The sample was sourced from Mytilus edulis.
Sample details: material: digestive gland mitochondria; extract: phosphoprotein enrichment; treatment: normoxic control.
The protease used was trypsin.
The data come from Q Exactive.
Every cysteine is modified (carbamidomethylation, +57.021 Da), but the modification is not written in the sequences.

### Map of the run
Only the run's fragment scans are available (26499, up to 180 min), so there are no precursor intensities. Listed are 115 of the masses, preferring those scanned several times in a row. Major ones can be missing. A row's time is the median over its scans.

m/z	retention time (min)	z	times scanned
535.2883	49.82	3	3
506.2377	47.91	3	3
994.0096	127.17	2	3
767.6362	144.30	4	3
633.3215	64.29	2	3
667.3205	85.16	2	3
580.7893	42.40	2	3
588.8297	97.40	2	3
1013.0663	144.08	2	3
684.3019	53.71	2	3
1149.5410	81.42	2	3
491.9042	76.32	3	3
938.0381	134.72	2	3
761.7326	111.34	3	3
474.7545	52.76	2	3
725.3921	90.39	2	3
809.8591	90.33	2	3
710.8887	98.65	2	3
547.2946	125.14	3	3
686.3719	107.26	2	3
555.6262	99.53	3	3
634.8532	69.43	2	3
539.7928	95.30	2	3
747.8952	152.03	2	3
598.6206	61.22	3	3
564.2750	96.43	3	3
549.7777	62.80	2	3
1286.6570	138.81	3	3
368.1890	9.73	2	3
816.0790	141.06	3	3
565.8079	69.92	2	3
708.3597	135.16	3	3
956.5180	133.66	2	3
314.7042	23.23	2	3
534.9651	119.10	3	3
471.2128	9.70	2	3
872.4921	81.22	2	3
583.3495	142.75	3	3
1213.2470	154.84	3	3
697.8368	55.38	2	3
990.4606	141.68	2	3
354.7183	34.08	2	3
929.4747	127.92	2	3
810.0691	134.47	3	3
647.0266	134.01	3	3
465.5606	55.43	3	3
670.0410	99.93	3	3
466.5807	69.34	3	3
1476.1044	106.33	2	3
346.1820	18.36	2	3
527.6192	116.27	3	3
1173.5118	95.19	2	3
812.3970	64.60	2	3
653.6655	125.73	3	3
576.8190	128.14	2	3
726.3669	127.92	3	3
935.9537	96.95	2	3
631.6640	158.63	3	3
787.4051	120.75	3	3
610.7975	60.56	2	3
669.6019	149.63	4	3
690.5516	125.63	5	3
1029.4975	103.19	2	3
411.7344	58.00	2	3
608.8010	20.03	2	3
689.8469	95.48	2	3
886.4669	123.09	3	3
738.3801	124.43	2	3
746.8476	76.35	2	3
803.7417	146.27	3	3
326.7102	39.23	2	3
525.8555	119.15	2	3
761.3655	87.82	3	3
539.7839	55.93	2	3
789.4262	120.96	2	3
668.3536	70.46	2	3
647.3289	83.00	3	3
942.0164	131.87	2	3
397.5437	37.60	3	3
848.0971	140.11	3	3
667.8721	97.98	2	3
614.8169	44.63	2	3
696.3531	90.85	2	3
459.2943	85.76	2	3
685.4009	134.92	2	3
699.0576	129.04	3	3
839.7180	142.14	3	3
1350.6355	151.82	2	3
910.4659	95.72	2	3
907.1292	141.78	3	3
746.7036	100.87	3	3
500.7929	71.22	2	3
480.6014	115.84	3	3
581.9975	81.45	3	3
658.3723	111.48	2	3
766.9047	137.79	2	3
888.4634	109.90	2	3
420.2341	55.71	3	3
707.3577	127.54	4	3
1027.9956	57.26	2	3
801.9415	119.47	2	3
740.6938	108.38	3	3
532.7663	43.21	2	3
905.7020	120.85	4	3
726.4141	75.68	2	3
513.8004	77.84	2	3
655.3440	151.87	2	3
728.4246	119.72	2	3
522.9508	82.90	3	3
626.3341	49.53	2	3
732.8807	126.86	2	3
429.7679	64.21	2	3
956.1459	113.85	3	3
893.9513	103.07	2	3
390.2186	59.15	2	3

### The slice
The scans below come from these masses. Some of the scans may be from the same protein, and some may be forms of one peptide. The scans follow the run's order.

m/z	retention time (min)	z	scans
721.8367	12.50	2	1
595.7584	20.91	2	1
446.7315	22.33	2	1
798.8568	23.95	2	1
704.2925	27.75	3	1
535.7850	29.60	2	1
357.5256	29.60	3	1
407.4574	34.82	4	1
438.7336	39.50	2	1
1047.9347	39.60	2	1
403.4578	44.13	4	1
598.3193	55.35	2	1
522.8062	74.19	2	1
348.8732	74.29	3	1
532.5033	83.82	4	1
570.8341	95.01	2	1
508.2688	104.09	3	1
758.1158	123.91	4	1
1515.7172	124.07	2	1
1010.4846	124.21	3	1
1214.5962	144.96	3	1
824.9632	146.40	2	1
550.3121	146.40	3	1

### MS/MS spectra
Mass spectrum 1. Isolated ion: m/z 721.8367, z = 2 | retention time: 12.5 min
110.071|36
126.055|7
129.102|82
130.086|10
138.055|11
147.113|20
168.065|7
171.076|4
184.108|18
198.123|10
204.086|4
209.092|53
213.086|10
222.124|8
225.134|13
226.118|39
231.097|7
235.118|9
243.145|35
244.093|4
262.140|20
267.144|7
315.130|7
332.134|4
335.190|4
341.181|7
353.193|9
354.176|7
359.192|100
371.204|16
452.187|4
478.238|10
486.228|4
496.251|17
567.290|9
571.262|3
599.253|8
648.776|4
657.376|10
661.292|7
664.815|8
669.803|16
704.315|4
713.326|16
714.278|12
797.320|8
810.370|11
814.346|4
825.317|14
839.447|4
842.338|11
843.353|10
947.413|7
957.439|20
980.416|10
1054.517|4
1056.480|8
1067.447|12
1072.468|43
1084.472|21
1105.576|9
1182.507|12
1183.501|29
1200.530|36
Assigned peaks: 147.113 is y(1) +K, 262.140 is y(2) +D, 359.192 is y(3) +P, 496.251 is y(4) +H, 567.290 is y(5) +A, 810.370 is y(7) +NE, 957.439 is y(8) +F, 1072.468 is y(9) +D, 1200.530 is y(10) +Q, 664.815 is y(11) 2+ +K, 243.145 is b(2) +NK, 371.204 is b(3) +Q, 486.228 is b(4) +D, 947.413 is b(8), 1084.472 is b(9) +H, 648.776 is b(11) 2+ +PD, 129.102 is y(1)-H2O, 130.086 is y(1)-NH3, 341.181 is y(3)-H2O, 478.238 is y(4)-H2O, 1182.507 is y(10)-H2O, 1183.501 is y(10)-NH3, 225.134 is b(2)-H2O, 226.118 is b(2)-NH3, 353.193 is b(3)-H2O, 354.176 is b(3)-NH3, 1067.447 is b(9)-NH3, 1056.480 is a(9), 713.326 is parent-NH3 2+, 213.086 is int PD, 235.118 is int HP, 244.093 is int QD, 315.130 is int NEA, 452.187 is int NEAH, 110.071 is immonium H
Match: NKQDFNEAHPDK (99%)
From: a variant or close relative of LMAN1 (MEDL_54043, A0A8S3U7N4)

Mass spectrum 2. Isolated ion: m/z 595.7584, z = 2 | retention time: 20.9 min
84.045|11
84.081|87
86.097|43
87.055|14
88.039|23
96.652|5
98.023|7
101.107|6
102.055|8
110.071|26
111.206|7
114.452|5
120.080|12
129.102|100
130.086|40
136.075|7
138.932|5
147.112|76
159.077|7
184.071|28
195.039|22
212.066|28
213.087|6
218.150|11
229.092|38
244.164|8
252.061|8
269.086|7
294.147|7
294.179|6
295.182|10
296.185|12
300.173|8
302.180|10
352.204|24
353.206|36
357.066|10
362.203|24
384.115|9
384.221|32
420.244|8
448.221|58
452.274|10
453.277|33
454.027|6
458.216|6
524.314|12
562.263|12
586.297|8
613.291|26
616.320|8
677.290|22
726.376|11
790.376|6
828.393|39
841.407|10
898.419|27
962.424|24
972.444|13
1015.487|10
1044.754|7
Assigned peaks: 147.112 is y(1) +K, 294.147 is y(2) +M[+15.9949], 448.221 is y(4) +PG, 562.263 is y(5) +N, 677.290 is y(6) +D, 790.376 is y(7) +L, 962.424 is y(9) +GD, 229.092 is b(2) +NN, 129.102 is y(1)-H2O, 130.086 is y(1)-NH3, 384.221 is y(4)-CH4SO, 613.291 is y(6)-CH4SO, 726.376 is y(7)-CH4SO, 841.407 is y(8)-CH4SO, 898.419 is y(9)-CH4SO, 212.066 is b(2)-NH3, 269.086 is b(3)-NH3, 384.115 is b(4)-NH3, 87.055 is a(1), 84.081 is immonium K-NH3, 86.097 is immonium L/I, 88.039 is immonium D, 101.107 is immonium K
Match: NNGDLDNPGM[+15.9949]K (99%)
From: Neuferricin,Neuferricin homolog (MEDL_1894, A0A8S3PXI8)

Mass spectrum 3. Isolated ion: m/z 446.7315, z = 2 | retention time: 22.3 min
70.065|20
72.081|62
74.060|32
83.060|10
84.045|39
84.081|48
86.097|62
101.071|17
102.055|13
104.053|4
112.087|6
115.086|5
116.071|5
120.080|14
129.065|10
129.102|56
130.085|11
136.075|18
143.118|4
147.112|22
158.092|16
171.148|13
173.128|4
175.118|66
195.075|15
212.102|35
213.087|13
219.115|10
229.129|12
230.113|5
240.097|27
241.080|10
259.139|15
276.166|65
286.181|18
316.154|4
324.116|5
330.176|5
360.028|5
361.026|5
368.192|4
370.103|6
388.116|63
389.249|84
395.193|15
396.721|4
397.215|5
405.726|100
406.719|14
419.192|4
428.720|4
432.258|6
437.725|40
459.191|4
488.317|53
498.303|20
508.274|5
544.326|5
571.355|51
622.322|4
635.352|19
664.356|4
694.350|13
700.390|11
Assigned peaks: 175.118 is y(1) +R, 276.166 is y(2) +T, 389.249 is y(3) +L, 488.317 is y(4) +V, 635.352 is y(5) +M[+15.9949], 158.092 is y(1)-NH3, 259.139 is y(2)-NH3, 571.355 is y(5)-CH4SO, 240.097 is b(2)-H2O, 241.080 is b(2)-NH3, 388.116 is b(3)-NH3, 101.071 is a(1), 230.113 is a(2), 437.725 is parent-H2O 2+, 72.081 is immonium V, 74.060 is immonium T, 84.045 is immonium E-H2O, 86.097 is immonium L/I, 102.055 is immonium E, 104.053 is immonium M, 112.087 is immonium R-NH3
Match: QEM[+15.9949]VLTR (99%)
From: LMAN1 (MEDL_54043, A0A8S3U7N4)

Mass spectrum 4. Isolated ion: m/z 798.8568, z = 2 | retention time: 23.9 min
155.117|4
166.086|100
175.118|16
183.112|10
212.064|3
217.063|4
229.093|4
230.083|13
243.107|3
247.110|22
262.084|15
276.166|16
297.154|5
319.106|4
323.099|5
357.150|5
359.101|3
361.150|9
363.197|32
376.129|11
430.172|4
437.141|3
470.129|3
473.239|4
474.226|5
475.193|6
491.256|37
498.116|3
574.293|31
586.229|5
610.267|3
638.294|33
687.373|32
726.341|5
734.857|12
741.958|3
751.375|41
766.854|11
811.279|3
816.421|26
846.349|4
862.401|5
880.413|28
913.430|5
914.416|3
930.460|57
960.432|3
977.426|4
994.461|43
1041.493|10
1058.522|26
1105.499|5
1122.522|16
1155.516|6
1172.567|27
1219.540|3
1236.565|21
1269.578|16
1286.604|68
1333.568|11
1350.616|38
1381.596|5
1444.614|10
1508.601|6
Assigned peaks: 175.118 is y(1) +R, 276.166 is y(2) +T, 363.197 is y(3) +S, 491.256 is y(4) +Q, 638.294 is y(5) +M[+15.9949], 751.375 is y(6) +L, 880.413 is y(7) +E, 994.461 is y(8) +N, 1122.522 is y(9) +Q, 1236.565 is y(10) +N, 1350.616 is y(11) +N, 247.110 is b(2) +VM[+15.9949], 361.150 is b(3) +N, 475.193 is b(4) +N, 846.349 is b(7) +QNE, 473.239 is y(4)-H2O, 474.226 is y(4)-NH3, 574.293 is y(5)-CH4SO, 687.373 is y(6)-CH4SO, 816.421 is y(7)-CH4SO, 862.401 is y(7)-H2O, 930.460 is y(8)-CH4SO, 977.426 is y(8)-NH3, 1058.522 is y(9)-CH4SO, 1105.499 is y(9)-NH3, 1172.567 is y(10)-CH4SO, 1219.540 is y(10)-NH3, 610.267 is y(10)-NH3 2+, 1286.604 is y(11)-CH4SO, 1333.568 is y(11)-NH3, 183.112 is b(2)-CH4SO, 297.154 is b(3)-CH4SO, 586.229 is b(5)-NH3, 766.854 is parent-CH4SO 2+, 229.093 is int NN, 243.107 is int NQ, 262.084 is int M[+15.9949]N, 357.150 is int NNQ, 376.129 is int M[+15.9949]NN
Match: VM[+15.9949]NNQNELM[+15.9949]QSTR (99%)
From: LMAN1 (MEDL_54043, A0A8S3U7N4)

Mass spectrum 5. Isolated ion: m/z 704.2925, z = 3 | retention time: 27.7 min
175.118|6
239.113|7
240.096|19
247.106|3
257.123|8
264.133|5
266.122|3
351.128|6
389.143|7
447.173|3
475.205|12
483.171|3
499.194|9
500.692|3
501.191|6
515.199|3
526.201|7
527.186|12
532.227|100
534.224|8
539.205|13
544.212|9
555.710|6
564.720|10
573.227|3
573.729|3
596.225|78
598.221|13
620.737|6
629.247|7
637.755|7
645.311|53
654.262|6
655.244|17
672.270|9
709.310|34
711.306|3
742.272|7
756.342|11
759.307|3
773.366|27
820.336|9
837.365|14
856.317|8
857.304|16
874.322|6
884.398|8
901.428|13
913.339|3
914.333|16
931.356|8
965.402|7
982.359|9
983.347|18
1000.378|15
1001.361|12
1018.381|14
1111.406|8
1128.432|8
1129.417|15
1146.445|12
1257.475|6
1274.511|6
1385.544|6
Assigned peaks: 175.118 is y(1) +R, 539.205 is y(4) +GCM[+15.9949], 596.225 is y(5) +G, 709.310 is y(6) +I, 837.365 is y(7) +Q, 544.212 is b(4), 672.270 is b(5) +Q, 759.307 is b(6) +S, 874.322 is b(7) +D, 931.356 is b(8) +G, 1018.381 is b(9) +S, 1146.445 is b(10) +Q, 573.729 is b(10) 2+, 1274.511 is b(11) +Q, 637.755 is b(11) 2+, 475.205 is y(4)-CH4SO, 532.227 is y(5)-CH4SO, 645.311 is y(6)-CH4SO, 773.366 is y(7)-CH4SO, 820.336 is y(7)-NH3, 901.428 is y(8)-CH4SO, 711.306 is y(13)-H2O 2+, 389.143 is b(3)-H2O, 526.201 is b(4)-H2O, 527.186 is b(4)-NH3, 654.262 is b(5)-H2O, 655.244 is b(5)-NH3, 742.272 is b(6)-NH3, 856.317 is b(7)-H2O, 857.304 is b(7)-NH3, 913.339 is b(8)-H2O, 914.333 is b(8)-NH3, 1000.378 is b(9)-H2O, 1001.361 is b(9)-NH3, 500.692 is b(9)-H2O 2+, 501.191 is b(9)-NH3 2+, 1128.432 is b(10)-H2O, 1129.417 is b(10)-NH3, 564.720 is b(10)-H2O 2+, 1257.475 is b(11)-NH3, 629.247 is b(11)-NH3 2+, 1385.544 is b(12)-NH3, 264.133 is a(2), 257.123 is int QQ, 266.122 is int HQ
Match: QYDHQSDGSQQQIGGCM[+15.9949]R (99%)
From: LMAN1 (MEDL_54043, A0A8S3U7N4)

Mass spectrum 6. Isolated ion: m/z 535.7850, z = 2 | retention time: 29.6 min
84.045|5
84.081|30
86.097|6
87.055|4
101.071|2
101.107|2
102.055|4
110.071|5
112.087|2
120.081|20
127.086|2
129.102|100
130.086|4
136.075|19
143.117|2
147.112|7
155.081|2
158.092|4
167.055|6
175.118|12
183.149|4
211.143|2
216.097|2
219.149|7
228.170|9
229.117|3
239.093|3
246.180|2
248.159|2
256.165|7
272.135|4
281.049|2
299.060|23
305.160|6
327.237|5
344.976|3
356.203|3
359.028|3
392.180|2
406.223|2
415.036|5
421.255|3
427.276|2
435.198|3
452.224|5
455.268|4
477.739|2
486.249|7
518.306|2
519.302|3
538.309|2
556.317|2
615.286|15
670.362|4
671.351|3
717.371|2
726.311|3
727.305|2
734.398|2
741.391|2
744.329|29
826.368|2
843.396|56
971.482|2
Assigned peaks: 175.118 is y(1) +R, 452.224 is y(3) +YN, 615.286 is y(4) +Y, 744.329 is y(5) +E, 843.396 is y(6) +V, 971.482 is y(7) +K, 486.249 is y(7) 2+, 228.170 is b(2) +VK, 327.237 is b(3) +V, 158.092 is y(1)-NH3, 272.135 is y(2)-NH3, 435.198 is y(3)-NH3, 726.311 is y(5)-H2O, 727.305 is y(5)-NH3, 826.368 is y(6)-NH3, 477.739 is y(7)-NH3 2+, 211.143 is b(2)-NH3, 392.180 is int VEY, 84.045 is immonium E-H2O, 84.081 is immonium K-NH3, 87.055 is immonium N, 101.107 is immonium K, 102.055 is immonium E, 112.087 is immonium R-NH3, 136.075 is immonium Y
Match: VKVEYYNR (99%)
From: LMAN1 (MEDL_54043, A0A8S3U7N4)

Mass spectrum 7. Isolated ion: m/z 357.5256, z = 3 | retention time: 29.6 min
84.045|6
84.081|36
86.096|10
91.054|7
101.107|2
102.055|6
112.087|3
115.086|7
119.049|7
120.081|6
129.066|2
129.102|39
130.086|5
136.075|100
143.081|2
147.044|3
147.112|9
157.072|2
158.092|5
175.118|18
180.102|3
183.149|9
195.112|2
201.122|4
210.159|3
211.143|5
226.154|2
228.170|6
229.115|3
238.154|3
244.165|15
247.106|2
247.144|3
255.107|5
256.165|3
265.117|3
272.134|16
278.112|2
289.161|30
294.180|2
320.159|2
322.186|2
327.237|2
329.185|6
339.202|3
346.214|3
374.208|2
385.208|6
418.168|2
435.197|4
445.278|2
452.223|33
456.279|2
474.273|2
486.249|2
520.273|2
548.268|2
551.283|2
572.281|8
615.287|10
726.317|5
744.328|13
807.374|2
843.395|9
Same neutral mass as scan 6, at another charge and at about the same time. The peaks in common include that scan's b(2), b(3), y(1), y(3), y(4), y(5), y(6) and y(7) 2+.
Assigned peaks: 175.118 is y(1) +R, 289.161 is y(2) +N, 452.223 is y(3) +Y, 615.287 is y(4) +Y, 744.328 is y(5) +E, 843.395 is y(6) +V, 486.249 is y(7) 2+ +K, 228.170 is b(2) +VK, 327.237 is b(3) +V, 456.279 is b(4) +E, 158.092 is y(1)-NH3, 272.134 is y(2)-NH3, 435.197 is y(3)-NH3, 726.317 is y(5)-H2O, 210.159 is b(2)-H2O, 211.143 is b(2)-NH3, 201.122 is int VE-CO, 229.115 is int VE, 278.112 is int YN, 520.273 is int KVEY, 84.045 is immonium E-H2O, 84.081 is immonium K-NH3, 101.107 is immonium K, 102.055 is immonium E, 112.087 is immonium R-NH3, 136.075 is immonium Y
Match: VKVEYYNR (99%)
From: LMAN1 (MEDL_54043, A0A8S3U7N4)

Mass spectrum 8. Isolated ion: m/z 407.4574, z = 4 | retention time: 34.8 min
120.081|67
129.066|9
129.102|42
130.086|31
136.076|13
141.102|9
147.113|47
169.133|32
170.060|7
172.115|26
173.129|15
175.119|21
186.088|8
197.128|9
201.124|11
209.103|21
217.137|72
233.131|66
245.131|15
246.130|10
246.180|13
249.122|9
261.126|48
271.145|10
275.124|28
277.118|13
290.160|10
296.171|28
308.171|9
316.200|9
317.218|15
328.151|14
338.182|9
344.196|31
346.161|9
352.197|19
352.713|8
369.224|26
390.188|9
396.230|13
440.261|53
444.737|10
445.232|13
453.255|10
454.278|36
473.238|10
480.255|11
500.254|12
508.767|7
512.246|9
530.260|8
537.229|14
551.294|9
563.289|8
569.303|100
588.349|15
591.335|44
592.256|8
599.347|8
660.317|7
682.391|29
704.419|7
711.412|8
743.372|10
Assigned peaks: 147.113 is y(1) +K, 246.180 is y(2) +V, 317.218 is y(3) +A, 454.278 is y(4) +H, 591.335 is y(5) +H, 296.171 is y(5) 2+, 704.419 is y(6) +I, 352.713 is y(6) 2+, 396.230 is y(7) 2+ +S, 453.255 is y(8) 2+ +N, 261.126 is b(2) +M[+15.9949]I, 129.102 is y(1)-H2O, 130.086 is y(1)-NH3, 344.196 is y(6)-NH3 2+, 444.737 is y(8)-NH3 2+, 508.767 is y(9)-NH3 2+, 197.128 is b(2)-CH4SO, 390.188 is b(3)-H2O, 473.238 is b(4)-CH4SO, 530.260 is b(5)-CH4SO, 233.131 is a(2), 308.171 is int HAV, 338.182 is int SIH, 346.161 is int HHA, 445.232 is int HHAV, 120.081 is immonium F
Match: M[+15.9949]IFEGQNSIHHAVK (99%)
From: LMAN1 (MEDL_54043, A0A8S3U7N4)

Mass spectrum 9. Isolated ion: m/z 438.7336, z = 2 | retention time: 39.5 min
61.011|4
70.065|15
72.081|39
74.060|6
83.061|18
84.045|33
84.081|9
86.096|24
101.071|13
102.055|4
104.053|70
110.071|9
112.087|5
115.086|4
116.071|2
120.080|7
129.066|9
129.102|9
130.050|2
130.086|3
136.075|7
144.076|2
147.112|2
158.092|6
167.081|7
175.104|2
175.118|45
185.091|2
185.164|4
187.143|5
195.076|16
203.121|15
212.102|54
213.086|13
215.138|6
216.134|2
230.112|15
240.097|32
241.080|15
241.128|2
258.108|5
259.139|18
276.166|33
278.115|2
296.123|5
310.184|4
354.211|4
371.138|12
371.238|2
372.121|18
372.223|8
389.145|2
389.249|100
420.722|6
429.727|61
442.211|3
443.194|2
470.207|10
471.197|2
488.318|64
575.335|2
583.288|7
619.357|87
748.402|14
Compared with scan 3, this peptide measures about 16.00 Da lighter. Shared peaks include scan 3's y(1), y(2), y(3) and y(4). Moved by the same mass: scan 3's y(5) to 619.357.
Assigned peaks: 175.118 is y(1) +R, 276.166 is y(2) +T, 389.249 is y(3) +L, 488.318 is y(4) +V, 619.357 is y(5) +M, 310.184 is y(5) 2+, 748.402 is y(6) +E, 258.108 is b(2) +QE, 389.145 is b(3) +M, 158.092 is y(1)-NH3, 259.139 is y(2)-NH3, 371.238 is y(3)-H2O, 372.223 is y(3)-NH3, 240.097 is b(2)-H2O, 241.080 is b(2)-NH3, 371.138 is b(3)-H2O, 372.121 is b(3)-NH3, 470.207 is b(4)-H2O, 583.288 is b(5)-H2O, 101.071 is a(1), 230.112 is a(2), 429.727 is parent-H2O 2+, 187.143 is int LT-CO, 215.138 is int LT, 72.081 is immonium V, 74.060 is immonium T, 84.045 is immonium E-H2O, 86.096 is immonium L/I, 102.055 is immonium E, 104.053 is immonium M, 112.087 is immonium R-NH3
Match: QEMVLTR (99%)
From: LMAN1 (MEDL_54043, A0A8S3U7N4)

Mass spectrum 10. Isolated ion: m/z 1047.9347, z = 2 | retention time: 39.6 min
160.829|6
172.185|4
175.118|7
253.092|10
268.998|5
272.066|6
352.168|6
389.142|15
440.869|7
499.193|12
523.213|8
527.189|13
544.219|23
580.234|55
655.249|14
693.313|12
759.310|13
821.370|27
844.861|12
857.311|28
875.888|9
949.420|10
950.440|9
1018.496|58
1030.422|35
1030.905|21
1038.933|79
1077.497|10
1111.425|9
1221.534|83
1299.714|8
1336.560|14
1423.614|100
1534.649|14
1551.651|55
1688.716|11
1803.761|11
Against scan 5, this peptide measures about 16.00 Da lighter. The peaks in common include scan 5's b(4), b(6) and y(1). Shifted by that mass: that scan's y(4) to 523.213, y(5) to 580.234, y(6) to 693.313, y(7) to 821.370.
Assigned peaks: 175.118 is y(1) +R, 523.213 is y(4) +GCM, 580.234 is y(5) +G, 693.313 is y(6) +I, 821.370 is y(7) +Q, 949.420 is y(8) +Q, 1077.497 is y(9) +Q, 1221.534 is y(11) +GS, 1336.560 is y(12) +D, 1423.614 is y(13) +S, 1551.651 is y(14) +Q, 1688.716 is y(15) +H, 844.861 is y(15) 2+, 1803.761 is y(16) +D, 544.219 is b(4), 759.310 is b(6) +QS, 1534.649 is y(14)-NH3, 389.142 is b(3)-H2O, 527.189 is b(4)-NH3, 655.249 is b(5)-NH3, 857.311 is b(7)-NH3, 1038.933 is parent-H2O 2+, 253.092 is int DH
Match: QYDHQSDGSQQQIGGCMR (99%)
From: LMAN1 (MEDL_54043, A0A8S3U7N4)

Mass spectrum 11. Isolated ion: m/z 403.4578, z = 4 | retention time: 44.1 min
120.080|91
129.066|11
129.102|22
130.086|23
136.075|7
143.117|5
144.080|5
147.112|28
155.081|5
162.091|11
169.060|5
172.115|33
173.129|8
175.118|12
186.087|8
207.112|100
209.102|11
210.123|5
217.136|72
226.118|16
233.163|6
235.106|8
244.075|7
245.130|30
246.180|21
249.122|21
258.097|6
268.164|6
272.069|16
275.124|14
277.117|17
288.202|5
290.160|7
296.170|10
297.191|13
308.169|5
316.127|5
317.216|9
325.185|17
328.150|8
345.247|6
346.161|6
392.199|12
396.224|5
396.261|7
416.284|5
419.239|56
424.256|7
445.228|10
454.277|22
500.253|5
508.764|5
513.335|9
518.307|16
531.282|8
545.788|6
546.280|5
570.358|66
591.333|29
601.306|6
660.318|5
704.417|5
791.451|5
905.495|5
Relative to scan 8, this peptide measures about 16.00 Da lighter. Recurring here: scan 8's y(1), y(2), y(3), y(4), y(5), y(5) 2+, y(6) and y(7) 2+. Moved by the same mass: that scan's b(2) to 245.130.
Assigned peaks: 147.112 is y(1) +K, 246.180 is y(2) +V, 317.216 is y(3) +A, 454.277 is y(4) +H, 591.333 is y(5) +H, 296.170 is y(5) 2+, 704.417 is y(6) +I, 791.451 is y(7) +S, 396.224 is y(7) 2+, 905.495 is y(8) +N, 545.788 is y(10) 2+ +GQ, 245.130 is b(2) +MI, 392.199 is b(3) +F, 129.102 is y(1)-H2O, 130.086 is y(1)-NH3, 508.764 is y(9)-NH3 2+, 601.306 is y(11)-H2O 2+, 217.136 is a(2), 308.169 is int HAV, 346.161 is int HHA, 445.228 is int HHAV, 120.080 is immonium F
Match: MIFEGQNSIHHAVK (99%)
From: LMAN1 (MEDL_54043, A0A8S3U7N4)
Likely interfering peptide: SFGPAVVK, charge 2, m/z 402.73; its peaks: 235.106 is b(2), 345.247 is y(3), 416.284 is y(4), 513.335 is y(5), 570.358 is y(6)

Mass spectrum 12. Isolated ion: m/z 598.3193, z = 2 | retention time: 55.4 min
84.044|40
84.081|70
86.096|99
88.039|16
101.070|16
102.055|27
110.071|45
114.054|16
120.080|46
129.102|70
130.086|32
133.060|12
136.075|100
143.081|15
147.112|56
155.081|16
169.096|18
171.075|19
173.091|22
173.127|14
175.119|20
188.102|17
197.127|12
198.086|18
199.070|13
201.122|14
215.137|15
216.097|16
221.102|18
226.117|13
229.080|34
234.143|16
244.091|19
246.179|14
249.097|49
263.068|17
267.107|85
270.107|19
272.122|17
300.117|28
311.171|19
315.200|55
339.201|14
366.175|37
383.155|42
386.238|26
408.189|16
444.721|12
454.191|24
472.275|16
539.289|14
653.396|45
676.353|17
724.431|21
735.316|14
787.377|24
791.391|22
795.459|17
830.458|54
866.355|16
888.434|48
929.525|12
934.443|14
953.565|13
Assigned peaks: 147.112 is y(1) +K, 315.200 is y(3) +PA, 386.238 is y(4) +A, 653.396 is y(7) +PAV, 724.431 is y(8) +A, 114.054 is b(1) +[+42.0106]-A, 229.080 is b(2) +D, 300.117 is b(3) +A, 129.102 is y(1)-H2O, 130.086 is y(1)-NH3, 201.122 is y(2)-NH3, 383.155 is b(4)-H2O, 454.191 is b(5)-H2O, 272.122 is a(3), 311.171 is int AAPA, 339.201 is int APAV, 84.081 is immonium K-NH3, 88.039 is immonium D
Match: [+42.0106]-ADATAAPAVAPAK (99%)
From: H1_5 (MEDL_17864, A0A8S3R8S5)

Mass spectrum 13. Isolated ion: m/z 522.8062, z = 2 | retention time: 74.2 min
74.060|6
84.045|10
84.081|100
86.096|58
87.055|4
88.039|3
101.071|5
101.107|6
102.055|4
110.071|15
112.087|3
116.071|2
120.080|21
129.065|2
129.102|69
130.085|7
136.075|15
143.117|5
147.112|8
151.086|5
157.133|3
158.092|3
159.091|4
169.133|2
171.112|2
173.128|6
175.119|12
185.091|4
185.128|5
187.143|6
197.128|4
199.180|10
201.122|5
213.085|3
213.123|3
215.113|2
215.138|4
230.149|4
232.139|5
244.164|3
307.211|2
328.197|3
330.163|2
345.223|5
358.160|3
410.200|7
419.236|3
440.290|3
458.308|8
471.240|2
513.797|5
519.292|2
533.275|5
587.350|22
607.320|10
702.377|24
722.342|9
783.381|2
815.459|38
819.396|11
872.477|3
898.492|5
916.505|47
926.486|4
Assigned peaks: 175.119 is y(1) +R, 232.139 is y(2) +G, 345.223 is y(3) +L, 458.308 is y(4) +L, 587.350 is y(5) +E, 702.377 is y(6) +D, 815.459 is y(7) +L, 916.505 is y(8) +T, 230.149 is b(2) +KT, 158.092 is y(1)-NH3, 215.113 is y(2)-NH3, 328.197 is y(3)-NH3, 898.492 is y(8)-H2O, 213.123 is b(2)-NH3, 101.107 is a(1), 513.797 is parent-H2O 2+, 330.163 is int TLD, 358.160 is int LDE, 471.240 is int LDEL, 74.060 is immonium T, 84.045 is immonium E-H2O, 84.081 is immonium K-NH3, 86.096 is immonium L/I, 88.039 is immonium D, 102.055 is immonium E, 112.087 is immonium R-NH3
Match: KTLDELLGR (99%)
From: LMAN1 (MEDL_54043, A0A8S3U7N4)

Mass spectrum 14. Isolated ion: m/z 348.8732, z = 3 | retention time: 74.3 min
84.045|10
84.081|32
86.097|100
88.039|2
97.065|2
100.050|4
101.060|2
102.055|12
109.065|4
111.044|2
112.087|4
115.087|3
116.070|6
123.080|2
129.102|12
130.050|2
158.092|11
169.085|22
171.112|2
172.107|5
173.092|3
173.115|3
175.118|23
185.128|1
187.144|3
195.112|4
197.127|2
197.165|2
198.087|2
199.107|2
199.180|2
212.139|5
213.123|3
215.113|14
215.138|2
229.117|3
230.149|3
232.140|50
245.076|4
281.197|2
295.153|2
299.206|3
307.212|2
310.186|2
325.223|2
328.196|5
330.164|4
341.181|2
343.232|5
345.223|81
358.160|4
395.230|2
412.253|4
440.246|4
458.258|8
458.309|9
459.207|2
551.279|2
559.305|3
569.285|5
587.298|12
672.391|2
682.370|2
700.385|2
The same neutral mass as scan 13, at another charge and at about the same time. The peaks in common include that scan's b(2), y(1), y(2), y(3) and y(4).
Assigned peaks: 175.118 is y(1) +R, 232.140 is y(2) +G, 345.223 is y(3) +L, 173.115 is y(3) 2+, 458.309 is y(4) +L, 230.149 is b(2) +KT, 343.232 is b(3) +L, 458.258 is b(4) +D, 587.298 is b(5) +E, 700.385 is b(6) +L, 158.092 is y(1)-NH3, 215.113 is y(2)-NH3, 328.196 is y(3)-NH3, 212.139 is b(2)-H2O, 213.123 is b(2)-NH3, 325.223 is b(3)-H2O, 440.246 is b(4)-H2O, 569.285 is b(5)-H2O, 682.370 is b(6)-H2O, 559.305 is a(5), 672.391 is a(6), 171.112 is int LG, 187.144 is int TL-CO, 197.127 is int TL-H2O, 215.138 is int TL, 229.117 is int LD, 245.076 is int DE, 330.164 is int TLD, 358.160 is int LDE, 459.207 is int TLDE, 84.045 is immonium E-H2O, 84.081 is immonium K-NH3, 86.097 is immonium L/I, 88.039 is immonium D, 102.055 is immonium E, 112.087 is immonium R-NH3
Match: KTLDELLGR (99%)
From: LMAN1 (MEDL_54043, A0A8S3U7N4)

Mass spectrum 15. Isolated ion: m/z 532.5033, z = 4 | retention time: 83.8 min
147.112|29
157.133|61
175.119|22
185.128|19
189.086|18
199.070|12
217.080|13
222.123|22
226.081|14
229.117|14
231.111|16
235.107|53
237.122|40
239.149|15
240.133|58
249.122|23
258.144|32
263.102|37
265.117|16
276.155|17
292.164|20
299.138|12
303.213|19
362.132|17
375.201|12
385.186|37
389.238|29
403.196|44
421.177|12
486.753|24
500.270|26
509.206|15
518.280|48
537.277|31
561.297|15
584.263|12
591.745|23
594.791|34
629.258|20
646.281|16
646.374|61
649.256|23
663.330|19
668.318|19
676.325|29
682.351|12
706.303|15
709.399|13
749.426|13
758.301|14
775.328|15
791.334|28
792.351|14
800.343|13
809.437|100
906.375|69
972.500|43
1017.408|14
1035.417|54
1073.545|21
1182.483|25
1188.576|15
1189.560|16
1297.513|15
Assigned peaks: 147.112 is y(1) +K, 276.155 is y(2) +E, 389.238 is y(3) +L, 518.280 is y(4) +E, 646.374 is y(5) +K, 809.437 is y(6) +Y, 972.500 is y(7) +Y, 486.753 is y(7) 2+, 1073.545 is y(8) +T, 537.277 is y(8) 2+, 1188.576 is y(9) +D, 594.791 is y(9) 2+, 668.318 is y(10) 2+ +F, 792.351 is b(6), 258.144 is y(2)-H2O, 500.270 is y(4)-H2O, 239.149 is b(2)-H2O, 240.133 is b(2)-NH3, 403.196 is b(3)-NH3, 646.281 is b(5)-NH3, 775.328 is b(6)-NH3, 189.086 is int DT-CO, 199.070 is int DT-H2O, 217.080 is int DT, 235.107 is int FD-CO, 237.122 is int TY-CO, 263.102 is int FD, 265.117 is int TY, 292.164 is int KY
Match: QKYENEFDTYYKELEK (99%)
From: LMAN1 (MEDL_54043, A0A8S3U7N4)
Likely interfering peptide: AILDFEDDDEEKR, charge 3, m/z 532.25; its peaks: 175.119 is y(1), 185.128 is b(2), 303.213 is y(2), 561.297 is y(4), 676.325 is y(5), 906.375 is y(7), 1035.417 is y(8), 1182.483 is y(9), 1297.513 is y(10)

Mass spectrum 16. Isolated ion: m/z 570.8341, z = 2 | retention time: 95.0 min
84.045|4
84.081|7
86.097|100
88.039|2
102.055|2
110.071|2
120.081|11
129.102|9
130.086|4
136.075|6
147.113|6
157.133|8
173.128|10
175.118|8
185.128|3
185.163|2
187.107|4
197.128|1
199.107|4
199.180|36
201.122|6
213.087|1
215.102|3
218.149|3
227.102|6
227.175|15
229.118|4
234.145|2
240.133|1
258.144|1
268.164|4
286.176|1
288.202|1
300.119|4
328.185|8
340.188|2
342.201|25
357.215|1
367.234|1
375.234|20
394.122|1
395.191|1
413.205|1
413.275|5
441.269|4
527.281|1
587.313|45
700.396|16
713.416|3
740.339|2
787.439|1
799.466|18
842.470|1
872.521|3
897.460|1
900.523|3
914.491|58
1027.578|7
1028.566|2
Assigned peaks: 175.118 is y(1) +R, 288.202 is y(2) +I, 375.234 is y(3) +S, 587.313 is y(5) +PD, 700.396 is y(6) +I, 799.466 is y(7) +V, 914.491 is y(8) +D, 1027.578 is y(9) +I, 227.175 is b(2) +II, 342.201 is b(3) +D, 441.269 is b(4) +V, 897.460 is y(8)-NH3, 199.180 is a(2), 413.275 is a(4), 173.128 is int SI-CO, 187.107 is int DV-CO, 201.122 is int SI, 213.087 is int PD, 215.102 is int DV, 229.118 is int ID, 300.119 is int PDS, 328.185 is int IDV, 413.205 is int IPDS, 86.097 is immonium L/I, 88.039 is immonium D
Match: IIDVIPDSIR (99%)
From: Neuferricin,Neuferricin homolog (MEDL_1894, A0A8S3PXI8)

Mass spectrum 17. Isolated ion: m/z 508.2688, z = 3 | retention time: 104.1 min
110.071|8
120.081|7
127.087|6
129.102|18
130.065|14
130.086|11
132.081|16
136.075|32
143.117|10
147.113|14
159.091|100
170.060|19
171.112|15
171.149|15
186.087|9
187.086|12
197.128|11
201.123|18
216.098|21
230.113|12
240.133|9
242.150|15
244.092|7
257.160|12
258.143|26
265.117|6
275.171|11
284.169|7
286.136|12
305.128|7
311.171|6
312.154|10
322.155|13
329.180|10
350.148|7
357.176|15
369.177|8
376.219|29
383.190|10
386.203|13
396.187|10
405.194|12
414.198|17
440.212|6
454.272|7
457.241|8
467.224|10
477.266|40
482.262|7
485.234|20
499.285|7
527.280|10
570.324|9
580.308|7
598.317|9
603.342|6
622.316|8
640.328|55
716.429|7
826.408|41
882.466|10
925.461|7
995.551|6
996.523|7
Assigned peaks: 147.113 is y(1) +K, 275.171 is y(2) +Q, 376.219 is y(3) +T, 477.266 is y(4) +T, 640.328 is y(5) +Y, 826.408 is y(6) +W, 996.523 is y(8) +AV, 171.112 is b(2) +IG, 242.150 is b(3) +A, 357.176 is b(4) +D, 414.198 is b(5) +G, 527.280 is b(6) +L, 598.317 is b(7) +A, 129.102 is y(1)-H2O, 130.086 is y(1)-NH3, 257.160 is y(2)-H2O, 258.143 is y(2)-NH3, 622.316 is y(5)-H2O, 312.154 is y(5)-NH3 2+, 405.194 is y(6)-NH3 2+, 396.187 is b(5)-H2O, 580.308 is b(7)-H2O, 143.117 is a(2), 329.180 is a(4), 386.203 is a(5), 499.285 is a(6), 570.324 is a(7), 230.113 is int TQ, 244.092 is int GAD, 265.117 is int YT, 322.155 is int WY-CO, 350.148 is int WY, 136.075 is immonium Y, 159.091 is immonium W
Match: IGADGLAVWYTTQK (99%)
From: LMAN1 (MEDL_54043, A0A8S3U7N4)

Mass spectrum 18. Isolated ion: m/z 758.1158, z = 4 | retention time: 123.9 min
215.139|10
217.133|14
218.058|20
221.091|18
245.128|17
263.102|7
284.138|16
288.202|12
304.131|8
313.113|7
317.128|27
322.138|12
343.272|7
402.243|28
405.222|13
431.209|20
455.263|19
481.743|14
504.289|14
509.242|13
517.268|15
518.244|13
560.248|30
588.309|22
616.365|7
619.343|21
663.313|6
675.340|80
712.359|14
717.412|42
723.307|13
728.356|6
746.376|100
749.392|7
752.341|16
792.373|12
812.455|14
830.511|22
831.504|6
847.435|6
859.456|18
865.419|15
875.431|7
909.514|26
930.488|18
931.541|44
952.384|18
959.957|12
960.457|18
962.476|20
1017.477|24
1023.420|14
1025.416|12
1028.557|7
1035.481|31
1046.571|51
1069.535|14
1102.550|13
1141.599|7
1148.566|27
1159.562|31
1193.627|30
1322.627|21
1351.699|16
Assigned peaks: 288.202 is y(2) +IR, 402.243 is y(3) +N, 517.268 is y(4) +D, 588.309 is y(5) +A, 675.340 is y(6) +S, 746.376 is y(7) +A, 859.456 is y(8) +I, 930.488 is y(9) +A, 1102.550 is y(11) +GD, 1159.562 is y(12) +G, 1322.627 is y(13) +Y, 405.222 is b(4), 504.289 is b(5) +V, 1035.481 is b(10), 518.244 is b(10) 2+, 1148.566 is b(11) +I, 728.356 is y(7)-H2O, 1017.477 is b(10)-H2O, 509.242 is b(10)-H2O 2+, 217.133 is int PF-CO, 245.128 is int PF, 431.209 is int PFW, 560.248 is int PFWE, 723.307 is int PFWEY
Match: GPHLVQSDNSIPFWEYGGDAIASADNIR (99%)
From: LMAN1 (MEDL_54043, A0A8S3U7N4)
Likely interfering peptide: YGTFDTLTDQLLK, charge 2, m/z 757.89; its peaks: 221.091 is b(2), 322.138 is b(3), 616.365 is y(5), 717.412 is y(6), 931.541 is y(8), 1046.571 is y(9), 1351.699 is y(12)

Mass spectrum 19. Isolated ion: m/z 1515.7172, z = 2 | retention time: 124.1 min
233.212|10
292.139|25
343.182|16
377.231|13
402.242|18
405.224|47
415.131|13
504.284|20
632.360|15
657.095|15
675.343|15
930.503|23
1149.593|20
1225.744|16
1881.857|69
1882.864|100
Assigned peaks: 402.242 is y(3) +NIR, 675.343 is y(6) +SAD, 930.503 is y(9) +AIA, 1881.857 is y(17), 292.139 is b(3) +GPH, 405.224 is b(4) +L, 504.284 is b(5) +V, 632.360 is b(6) +Q, 377.231 is a(4), 1882.864 is y(17) M+1
Match: GPHLVQSDN[+0.9840]SIPFWEYGGDAIASADNIR (50%); or GPHLVQSDNSIPFWEYGGDAIASADNIR via the M+1 peak (35%)
From: LMAN1 (MEDL_54043, A0A8S3U7N4)

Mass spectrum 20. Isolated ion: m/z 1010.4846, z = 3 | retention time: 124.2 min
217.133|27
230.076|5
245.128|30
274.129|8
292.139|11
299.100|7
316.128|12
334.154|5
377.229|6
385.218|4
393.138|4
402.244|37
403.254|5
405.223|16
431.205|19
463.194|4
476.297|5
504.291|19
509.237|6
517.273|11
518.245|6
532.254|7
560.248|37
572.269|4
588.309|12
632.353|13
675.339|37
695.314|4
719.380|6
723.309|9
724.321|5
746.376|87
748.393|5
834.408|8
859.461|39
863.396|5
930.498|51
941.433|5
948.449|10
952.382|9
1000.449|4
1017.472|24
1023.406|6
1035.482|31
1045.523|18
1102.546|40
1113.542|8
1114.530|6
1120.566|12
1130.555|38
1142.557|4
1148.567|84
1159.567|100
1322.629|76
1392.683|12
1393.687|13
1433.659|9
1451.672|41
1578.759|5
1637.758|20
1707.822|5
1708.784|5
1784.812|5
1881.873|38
Same neutral mass as scan 18, in a different charge state and at about the same time. Shared peaks include that scan's y(5), y(6), y(7), y(8), y(9), y(11), y(12) and y(13).
Assigned peaks: 402.244 is y(3) +NIR, 517.273 is y(4) +D, 588.309 is y(5) +A, 675.339 is y(6) +S, 746.376 is y(7) +A, 859.461 is y(8) +I, 930.498 is y(9) +A, 1045.523 is y(10) +D, 1102.546 is y(11) +G, 1159.567 is y(12) +G, 1322.629 is y(13) +Y, 1451.672 is y(14) +E, 1637.758 is y(15) +W, 1784.812 is y(16) +F, 1881.873 is y(17) +P, 941.433 is y(17) 2+, 292.139 is b(3) +GPH, 405.223 is b(4) +L, 504.291 is b(5) +V, 632.353 is b(6) +Q, 719.380 is b(7) +S, 834.408 is b(8) +D, 948.449 is b(9) +N, 1035.482 is b(10) +S, 518.245 is b(10) 2+, 1148.567 is b(11) +I, 1392.683 is b(13) +PF, 1578.759 is b(14) +W, 1707.822 is b(15) +E, 385.218 is y(3)-NH3, 1433.659 is y(14)-H2O, 274.129 is b(3)-H2O, 1017.472 is b(10)-H2O, 509.237 is b(10)-H2O 2+, 1130.555 is b(11)-H2O, 377.229 is a(4), 476.297 is a(5), 1120.566 is a(11), 217.133 is int PF-CO, 230.076 is int DN, 245.128 is int PF, 316.128 is int WE, 334.154 is int FW, 393.138 is int YGGD, 431.205 is int PFW, 463.194 is int FWE, 560.248 is int PFWE, 723.309 is int PFWEY, 1393.687 is b(13) M+1
Match: GPHLVQSDNSIPFWEYGGDAIASADNIR (99%)
From: LMAN1 (MEDL_54043, A0A8S3U7N4)

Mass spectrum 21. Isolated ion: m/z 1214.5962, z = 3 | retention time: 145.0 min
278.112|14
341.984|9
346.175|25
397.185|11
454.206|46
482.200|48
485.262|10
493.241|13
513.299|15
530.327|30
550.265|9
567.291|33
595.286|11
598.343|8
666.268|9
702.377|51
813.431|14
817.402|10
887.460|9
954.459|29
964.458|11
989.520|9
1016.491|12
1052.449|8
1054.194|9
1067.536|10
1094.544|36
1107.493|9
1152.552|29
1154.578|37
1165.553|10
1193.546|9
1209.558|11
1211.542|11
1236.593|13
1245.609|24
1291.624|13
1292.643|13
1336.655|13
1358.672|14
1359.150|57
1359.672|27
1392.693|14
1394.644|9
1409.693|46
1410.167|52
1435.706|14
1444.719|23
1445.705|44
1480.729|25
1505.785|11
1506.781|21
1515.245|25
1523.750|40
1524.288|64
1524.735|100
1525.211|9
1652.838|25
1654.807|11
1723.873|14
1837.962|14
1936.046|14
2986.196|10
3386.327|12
Assigned peaks: 530.327 is y(5), 702.377 is y(7) +GD, 817.402 is y(8) +D, 954.459 is y(9) +H, 1067.536 is y(10) +L, 1154.578 is y(11) +S, 1291.624 is y(12) +H, 1392.693 is y(13) +T, 1505.785 is y(14) +L, 1652.838 is y(15) +F, 1723.873 is y(16) +A, 1936.046 is y(18) +VL, 1094.544 is y(20) 2+ +HD, 1358.672 is y(26) 2+, 1444.719 is y(28) 2+ +AT, 1523.750 is y(30) 2+ +SA, 278.112 is b(3) +GGY, 482.200 is b(5) +FG, 595.286 is b(6) +I, 1152.552 is b(13), 513.299 is y(5)-NH3, 1236.593 is y(23)-NH3 2+, 1292.643 is y(24)-H2O 2+, 1435.706 is y(28)-H2O 2+, 1515.245 is y(30)-NH3 2+, 964.458 is b(11)-H2O, 454.206 is a(5), 567.291 is a(6), 1506.781 is y(14) M+1
Match: GGYFGISAATGGLADDHDVLAFLTHSLHDGDQLAAK via the M+1 peak (99%)
From: a variant or close relative of LMAN1 (MEDL_54043, A0A8S3U7N4)

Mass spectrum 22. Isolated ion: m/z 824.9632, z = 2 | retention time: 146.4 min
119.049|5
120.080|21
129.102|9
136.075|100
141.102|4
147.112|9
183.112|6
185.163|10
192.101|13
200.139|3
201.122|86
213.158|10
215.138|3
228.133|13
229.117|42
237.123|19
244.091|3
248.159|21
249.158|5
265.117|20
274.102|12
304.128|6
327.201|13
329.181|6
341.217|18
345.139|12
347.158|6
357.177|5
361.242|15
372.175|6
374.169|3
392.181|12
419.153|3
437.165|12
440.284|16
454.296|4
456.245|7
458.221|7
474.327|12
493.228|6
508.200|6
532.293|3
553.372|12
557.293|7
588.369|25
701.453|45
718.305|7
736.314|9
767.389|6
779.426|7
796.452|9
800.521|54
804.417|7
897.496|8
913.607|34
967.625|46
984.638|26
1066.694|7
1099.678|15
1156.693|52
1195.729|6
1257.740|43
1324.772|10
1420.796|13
Assigned peaks: 147.112 is y(1) +K, 248.159 is y(2) +T, 361.242 is y(3) +I, 474.327 is y(4) +L, 588.369 is y(5) +N, 701.453 is y(6) +L, 800.521 is y(7) +V, 913.607 is y(8) +I, 984.638 is y(9) +A, 1099.678 is y(10) +D, 1156.693 is y(11) +G, 1257.740 is y(12) +T, 1420.796 is y(13) +Y, 229.117 is b(2) +DI, 392.181 is b(3) +Y, 493.228 is b(4) +T, 736.314 is b(7) +GDA, 129.102 is y(1)-H2O, 967.625 is y(9)-NH3, 374.169 is b(3)-H2O, 718.305 is b(7)-H2O, 201.122 is a(2), 185.163 is int IV-CO, 200.139 is int LN-CO, 213.158 is int IV, 215.138 is int IT, 228.133 is int LN, 237.123 is int YT-CO, 244.091 is int GDA, 265.117 is int YT, 274.102 is int TGD, 327.201 is int VLN, 341.217 is int LNL, 345.139 is int TGDA, 357.177 is int GDAI, 437.165 is int YTGD, 440.284 is int IVLN, 136.075 is immonium Y
Match: DIYTGDAIVLNLITK (99%)
From: Proteasome subunit beta (MEDL_14740, A0A8S3QZD1)

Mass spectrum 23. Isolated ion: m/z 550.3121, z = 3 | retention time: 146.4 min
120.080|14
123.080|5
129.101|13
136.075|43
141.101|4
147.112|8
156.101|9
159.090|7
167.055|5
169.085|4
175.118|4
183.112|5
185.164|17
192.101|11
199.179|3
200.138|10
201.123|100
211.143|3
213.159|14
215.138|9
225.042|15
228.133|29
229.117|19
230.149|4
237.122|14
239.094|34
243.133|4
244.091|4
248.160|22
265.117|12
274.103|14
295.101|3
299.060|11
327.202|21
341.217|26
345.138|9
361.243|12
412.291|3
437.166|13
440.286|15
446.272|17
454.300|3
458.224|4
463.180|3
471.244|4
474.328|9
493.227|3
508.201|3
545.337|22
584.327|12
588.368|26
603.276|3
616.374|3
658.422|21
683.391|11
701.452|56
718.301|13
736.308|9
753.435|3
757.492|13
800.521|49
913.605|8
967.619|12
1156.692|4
Same neutral mass as scan 22, in a different charge state and at about the same time. Shared peaks include scan 22's y(2), y(3), y(4), y(5), y(6), y(7), y(8) and y(11).
Assigned peaks: 147.112 is y(1) +K, 248.160 is y(2) +T, 361.243 is y(3) +I, 474.328 is y(4) +L, 588.368 is y(5) +N, 701.452 is y(6) +L, 800.521 is y(7) +V, 913.605 is y(8) +I, 1156.692 is y(11) +GDA, 229.117 is b(2) +DI, 493.227 is b(4) +YT, 736.308 is b(7) +GDA, 129.101 is y(1)-H2O, 230.149 is y(2)-H2O, 967.619 is y(9)-NH3, 718.301 is b(7)-H2O, 201.123 is a(2), 185.164 is int IV-CO, 200.138 is int LN-CO, 213.159 is int IV, 215.138 is int IT, 228.133 is int LN, 237.122 is int YT-CO, 244.091 is int GDA, 265.117 is int YT, 274.103 is int TGD, 327.202 is int VLN, 341.217 is int LNL, 345.138 is int TGDA, 437.166 is int YTGD, 440.286 is int IVLN, 454.300 is int LNLI, 136.075 is immonium Y
Match: DIYTGDAIVLNLITK (99%)
From: Proteasome subunit beta (MEDL_14740, A0A8S3QZD1)

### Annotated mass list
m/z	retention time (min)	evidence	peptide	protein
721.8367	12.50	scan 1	NKQDFNEAHPDK	a variant or close relative of LMAN1 (A0A8S3U7N4)
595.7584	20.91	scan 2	NNGDLDNPGM[+15.9949]K	Neuferricin,Neuferricin homolog (A0A8S3PXI8)
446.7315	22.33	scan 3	QEM[+15.9949]VLTR	LMAN1 (A0A8S3U7N4)
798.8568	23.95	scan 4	VM[+15.9949]NNQNELM[+15.9949]QSTR	LMAN1 (A0A8S3U7N4)
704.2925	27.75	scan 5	QYDHQSDGSQQQIGGCM[+15.9949]R	LMAN1 (A0A8S3U7N4)
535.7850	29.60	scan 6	VKVEYYNR	LMAN1 (A0A8S3U7N4)
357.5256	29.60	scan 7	VKVEYYNR	LMAN1 (A0A8S3U7N4)
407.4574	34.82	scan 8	M[+15.9949]IFEGQNSIHHAVK	LMAN1 (A0A8S3U7N4)
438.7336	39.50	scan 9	QEMVLTR	LMAN1 (A0A8S3U7N4)
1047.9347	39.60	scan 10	QYDHQSDGSQQQIGGCMR	LMAN1 (A0A8S3U7N4)
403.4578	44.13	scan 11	MIFEGQNSIHHAVK	LMAN1 (A0A8S3U7N4)
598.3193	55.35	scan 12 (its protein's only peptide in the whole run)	[+42.0106]-ADATAAPAVAPAK	H1_5 (A0A8S3R8S5) (rests on one peptide)
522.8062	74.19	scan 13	KTLDELLGR	LMAN1 (A0A8S3U7N4)
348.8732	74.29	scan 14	KTLDELLGR	LMAN1 (A0A8S3U7N4)
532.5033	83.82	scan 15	QKYENEFDTYYKELEK	LMAN1 (A0A8S3U7N4)
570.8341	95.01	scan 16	IIDVIPDSIR	Neuferricin,Neuferricin homolog (A0A8S3PXI8)
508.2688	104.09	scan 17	IGADGLAVWYTTQK	LMAN1 (A0A8S3U7N4)
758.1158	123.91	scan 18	GPHLVQSDNSIPFWEYGGDAIASADNIR	LMAN1 (A0A8S3U7N4)
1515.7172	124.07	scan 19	GPHLVQSDN[+0.9840]SIPFWEYGGDAIASADNIR (uncertain)	LMAN1 (A0A8S3U7N4)
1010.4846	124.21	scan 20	GPHLVQSDNSIPFWEYGGDAIASADNIR	LMAN1 (A0A8S3U7N4)
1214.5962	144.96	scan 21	GGYFGISAATGGLADDHDVLAFLTHSLHDGDQLAAK via the M+1 peak	a variant or close relative of LMAN1 (A0A8S3U7N4)
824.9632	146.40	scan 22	DIYTGDAIVLNLITK	Proteasome subunit beta (A0A8S3QZD1)
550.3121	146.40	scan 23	DIYTGDAIVLNLITK	Proteasome subunit beta (A0A8S3QZD1)

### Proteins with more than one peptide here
- Scans 1, 3, 4, 5, 6, 7, 8, 9, 10, 11, 13, 14, 15, 17, 18, 19, 20 and 21: 11 peptides of LMAN1 (MEDL_54043, A0A8S3U7N4) or of its close relatives.
- Scans 2 and 16: 2 peptides of Neuferricin,Neuferricin homolog (MEDL_1894, A0A8S3PXI8). These scans cover residues 34-43 and 259-269 of its 285 residues.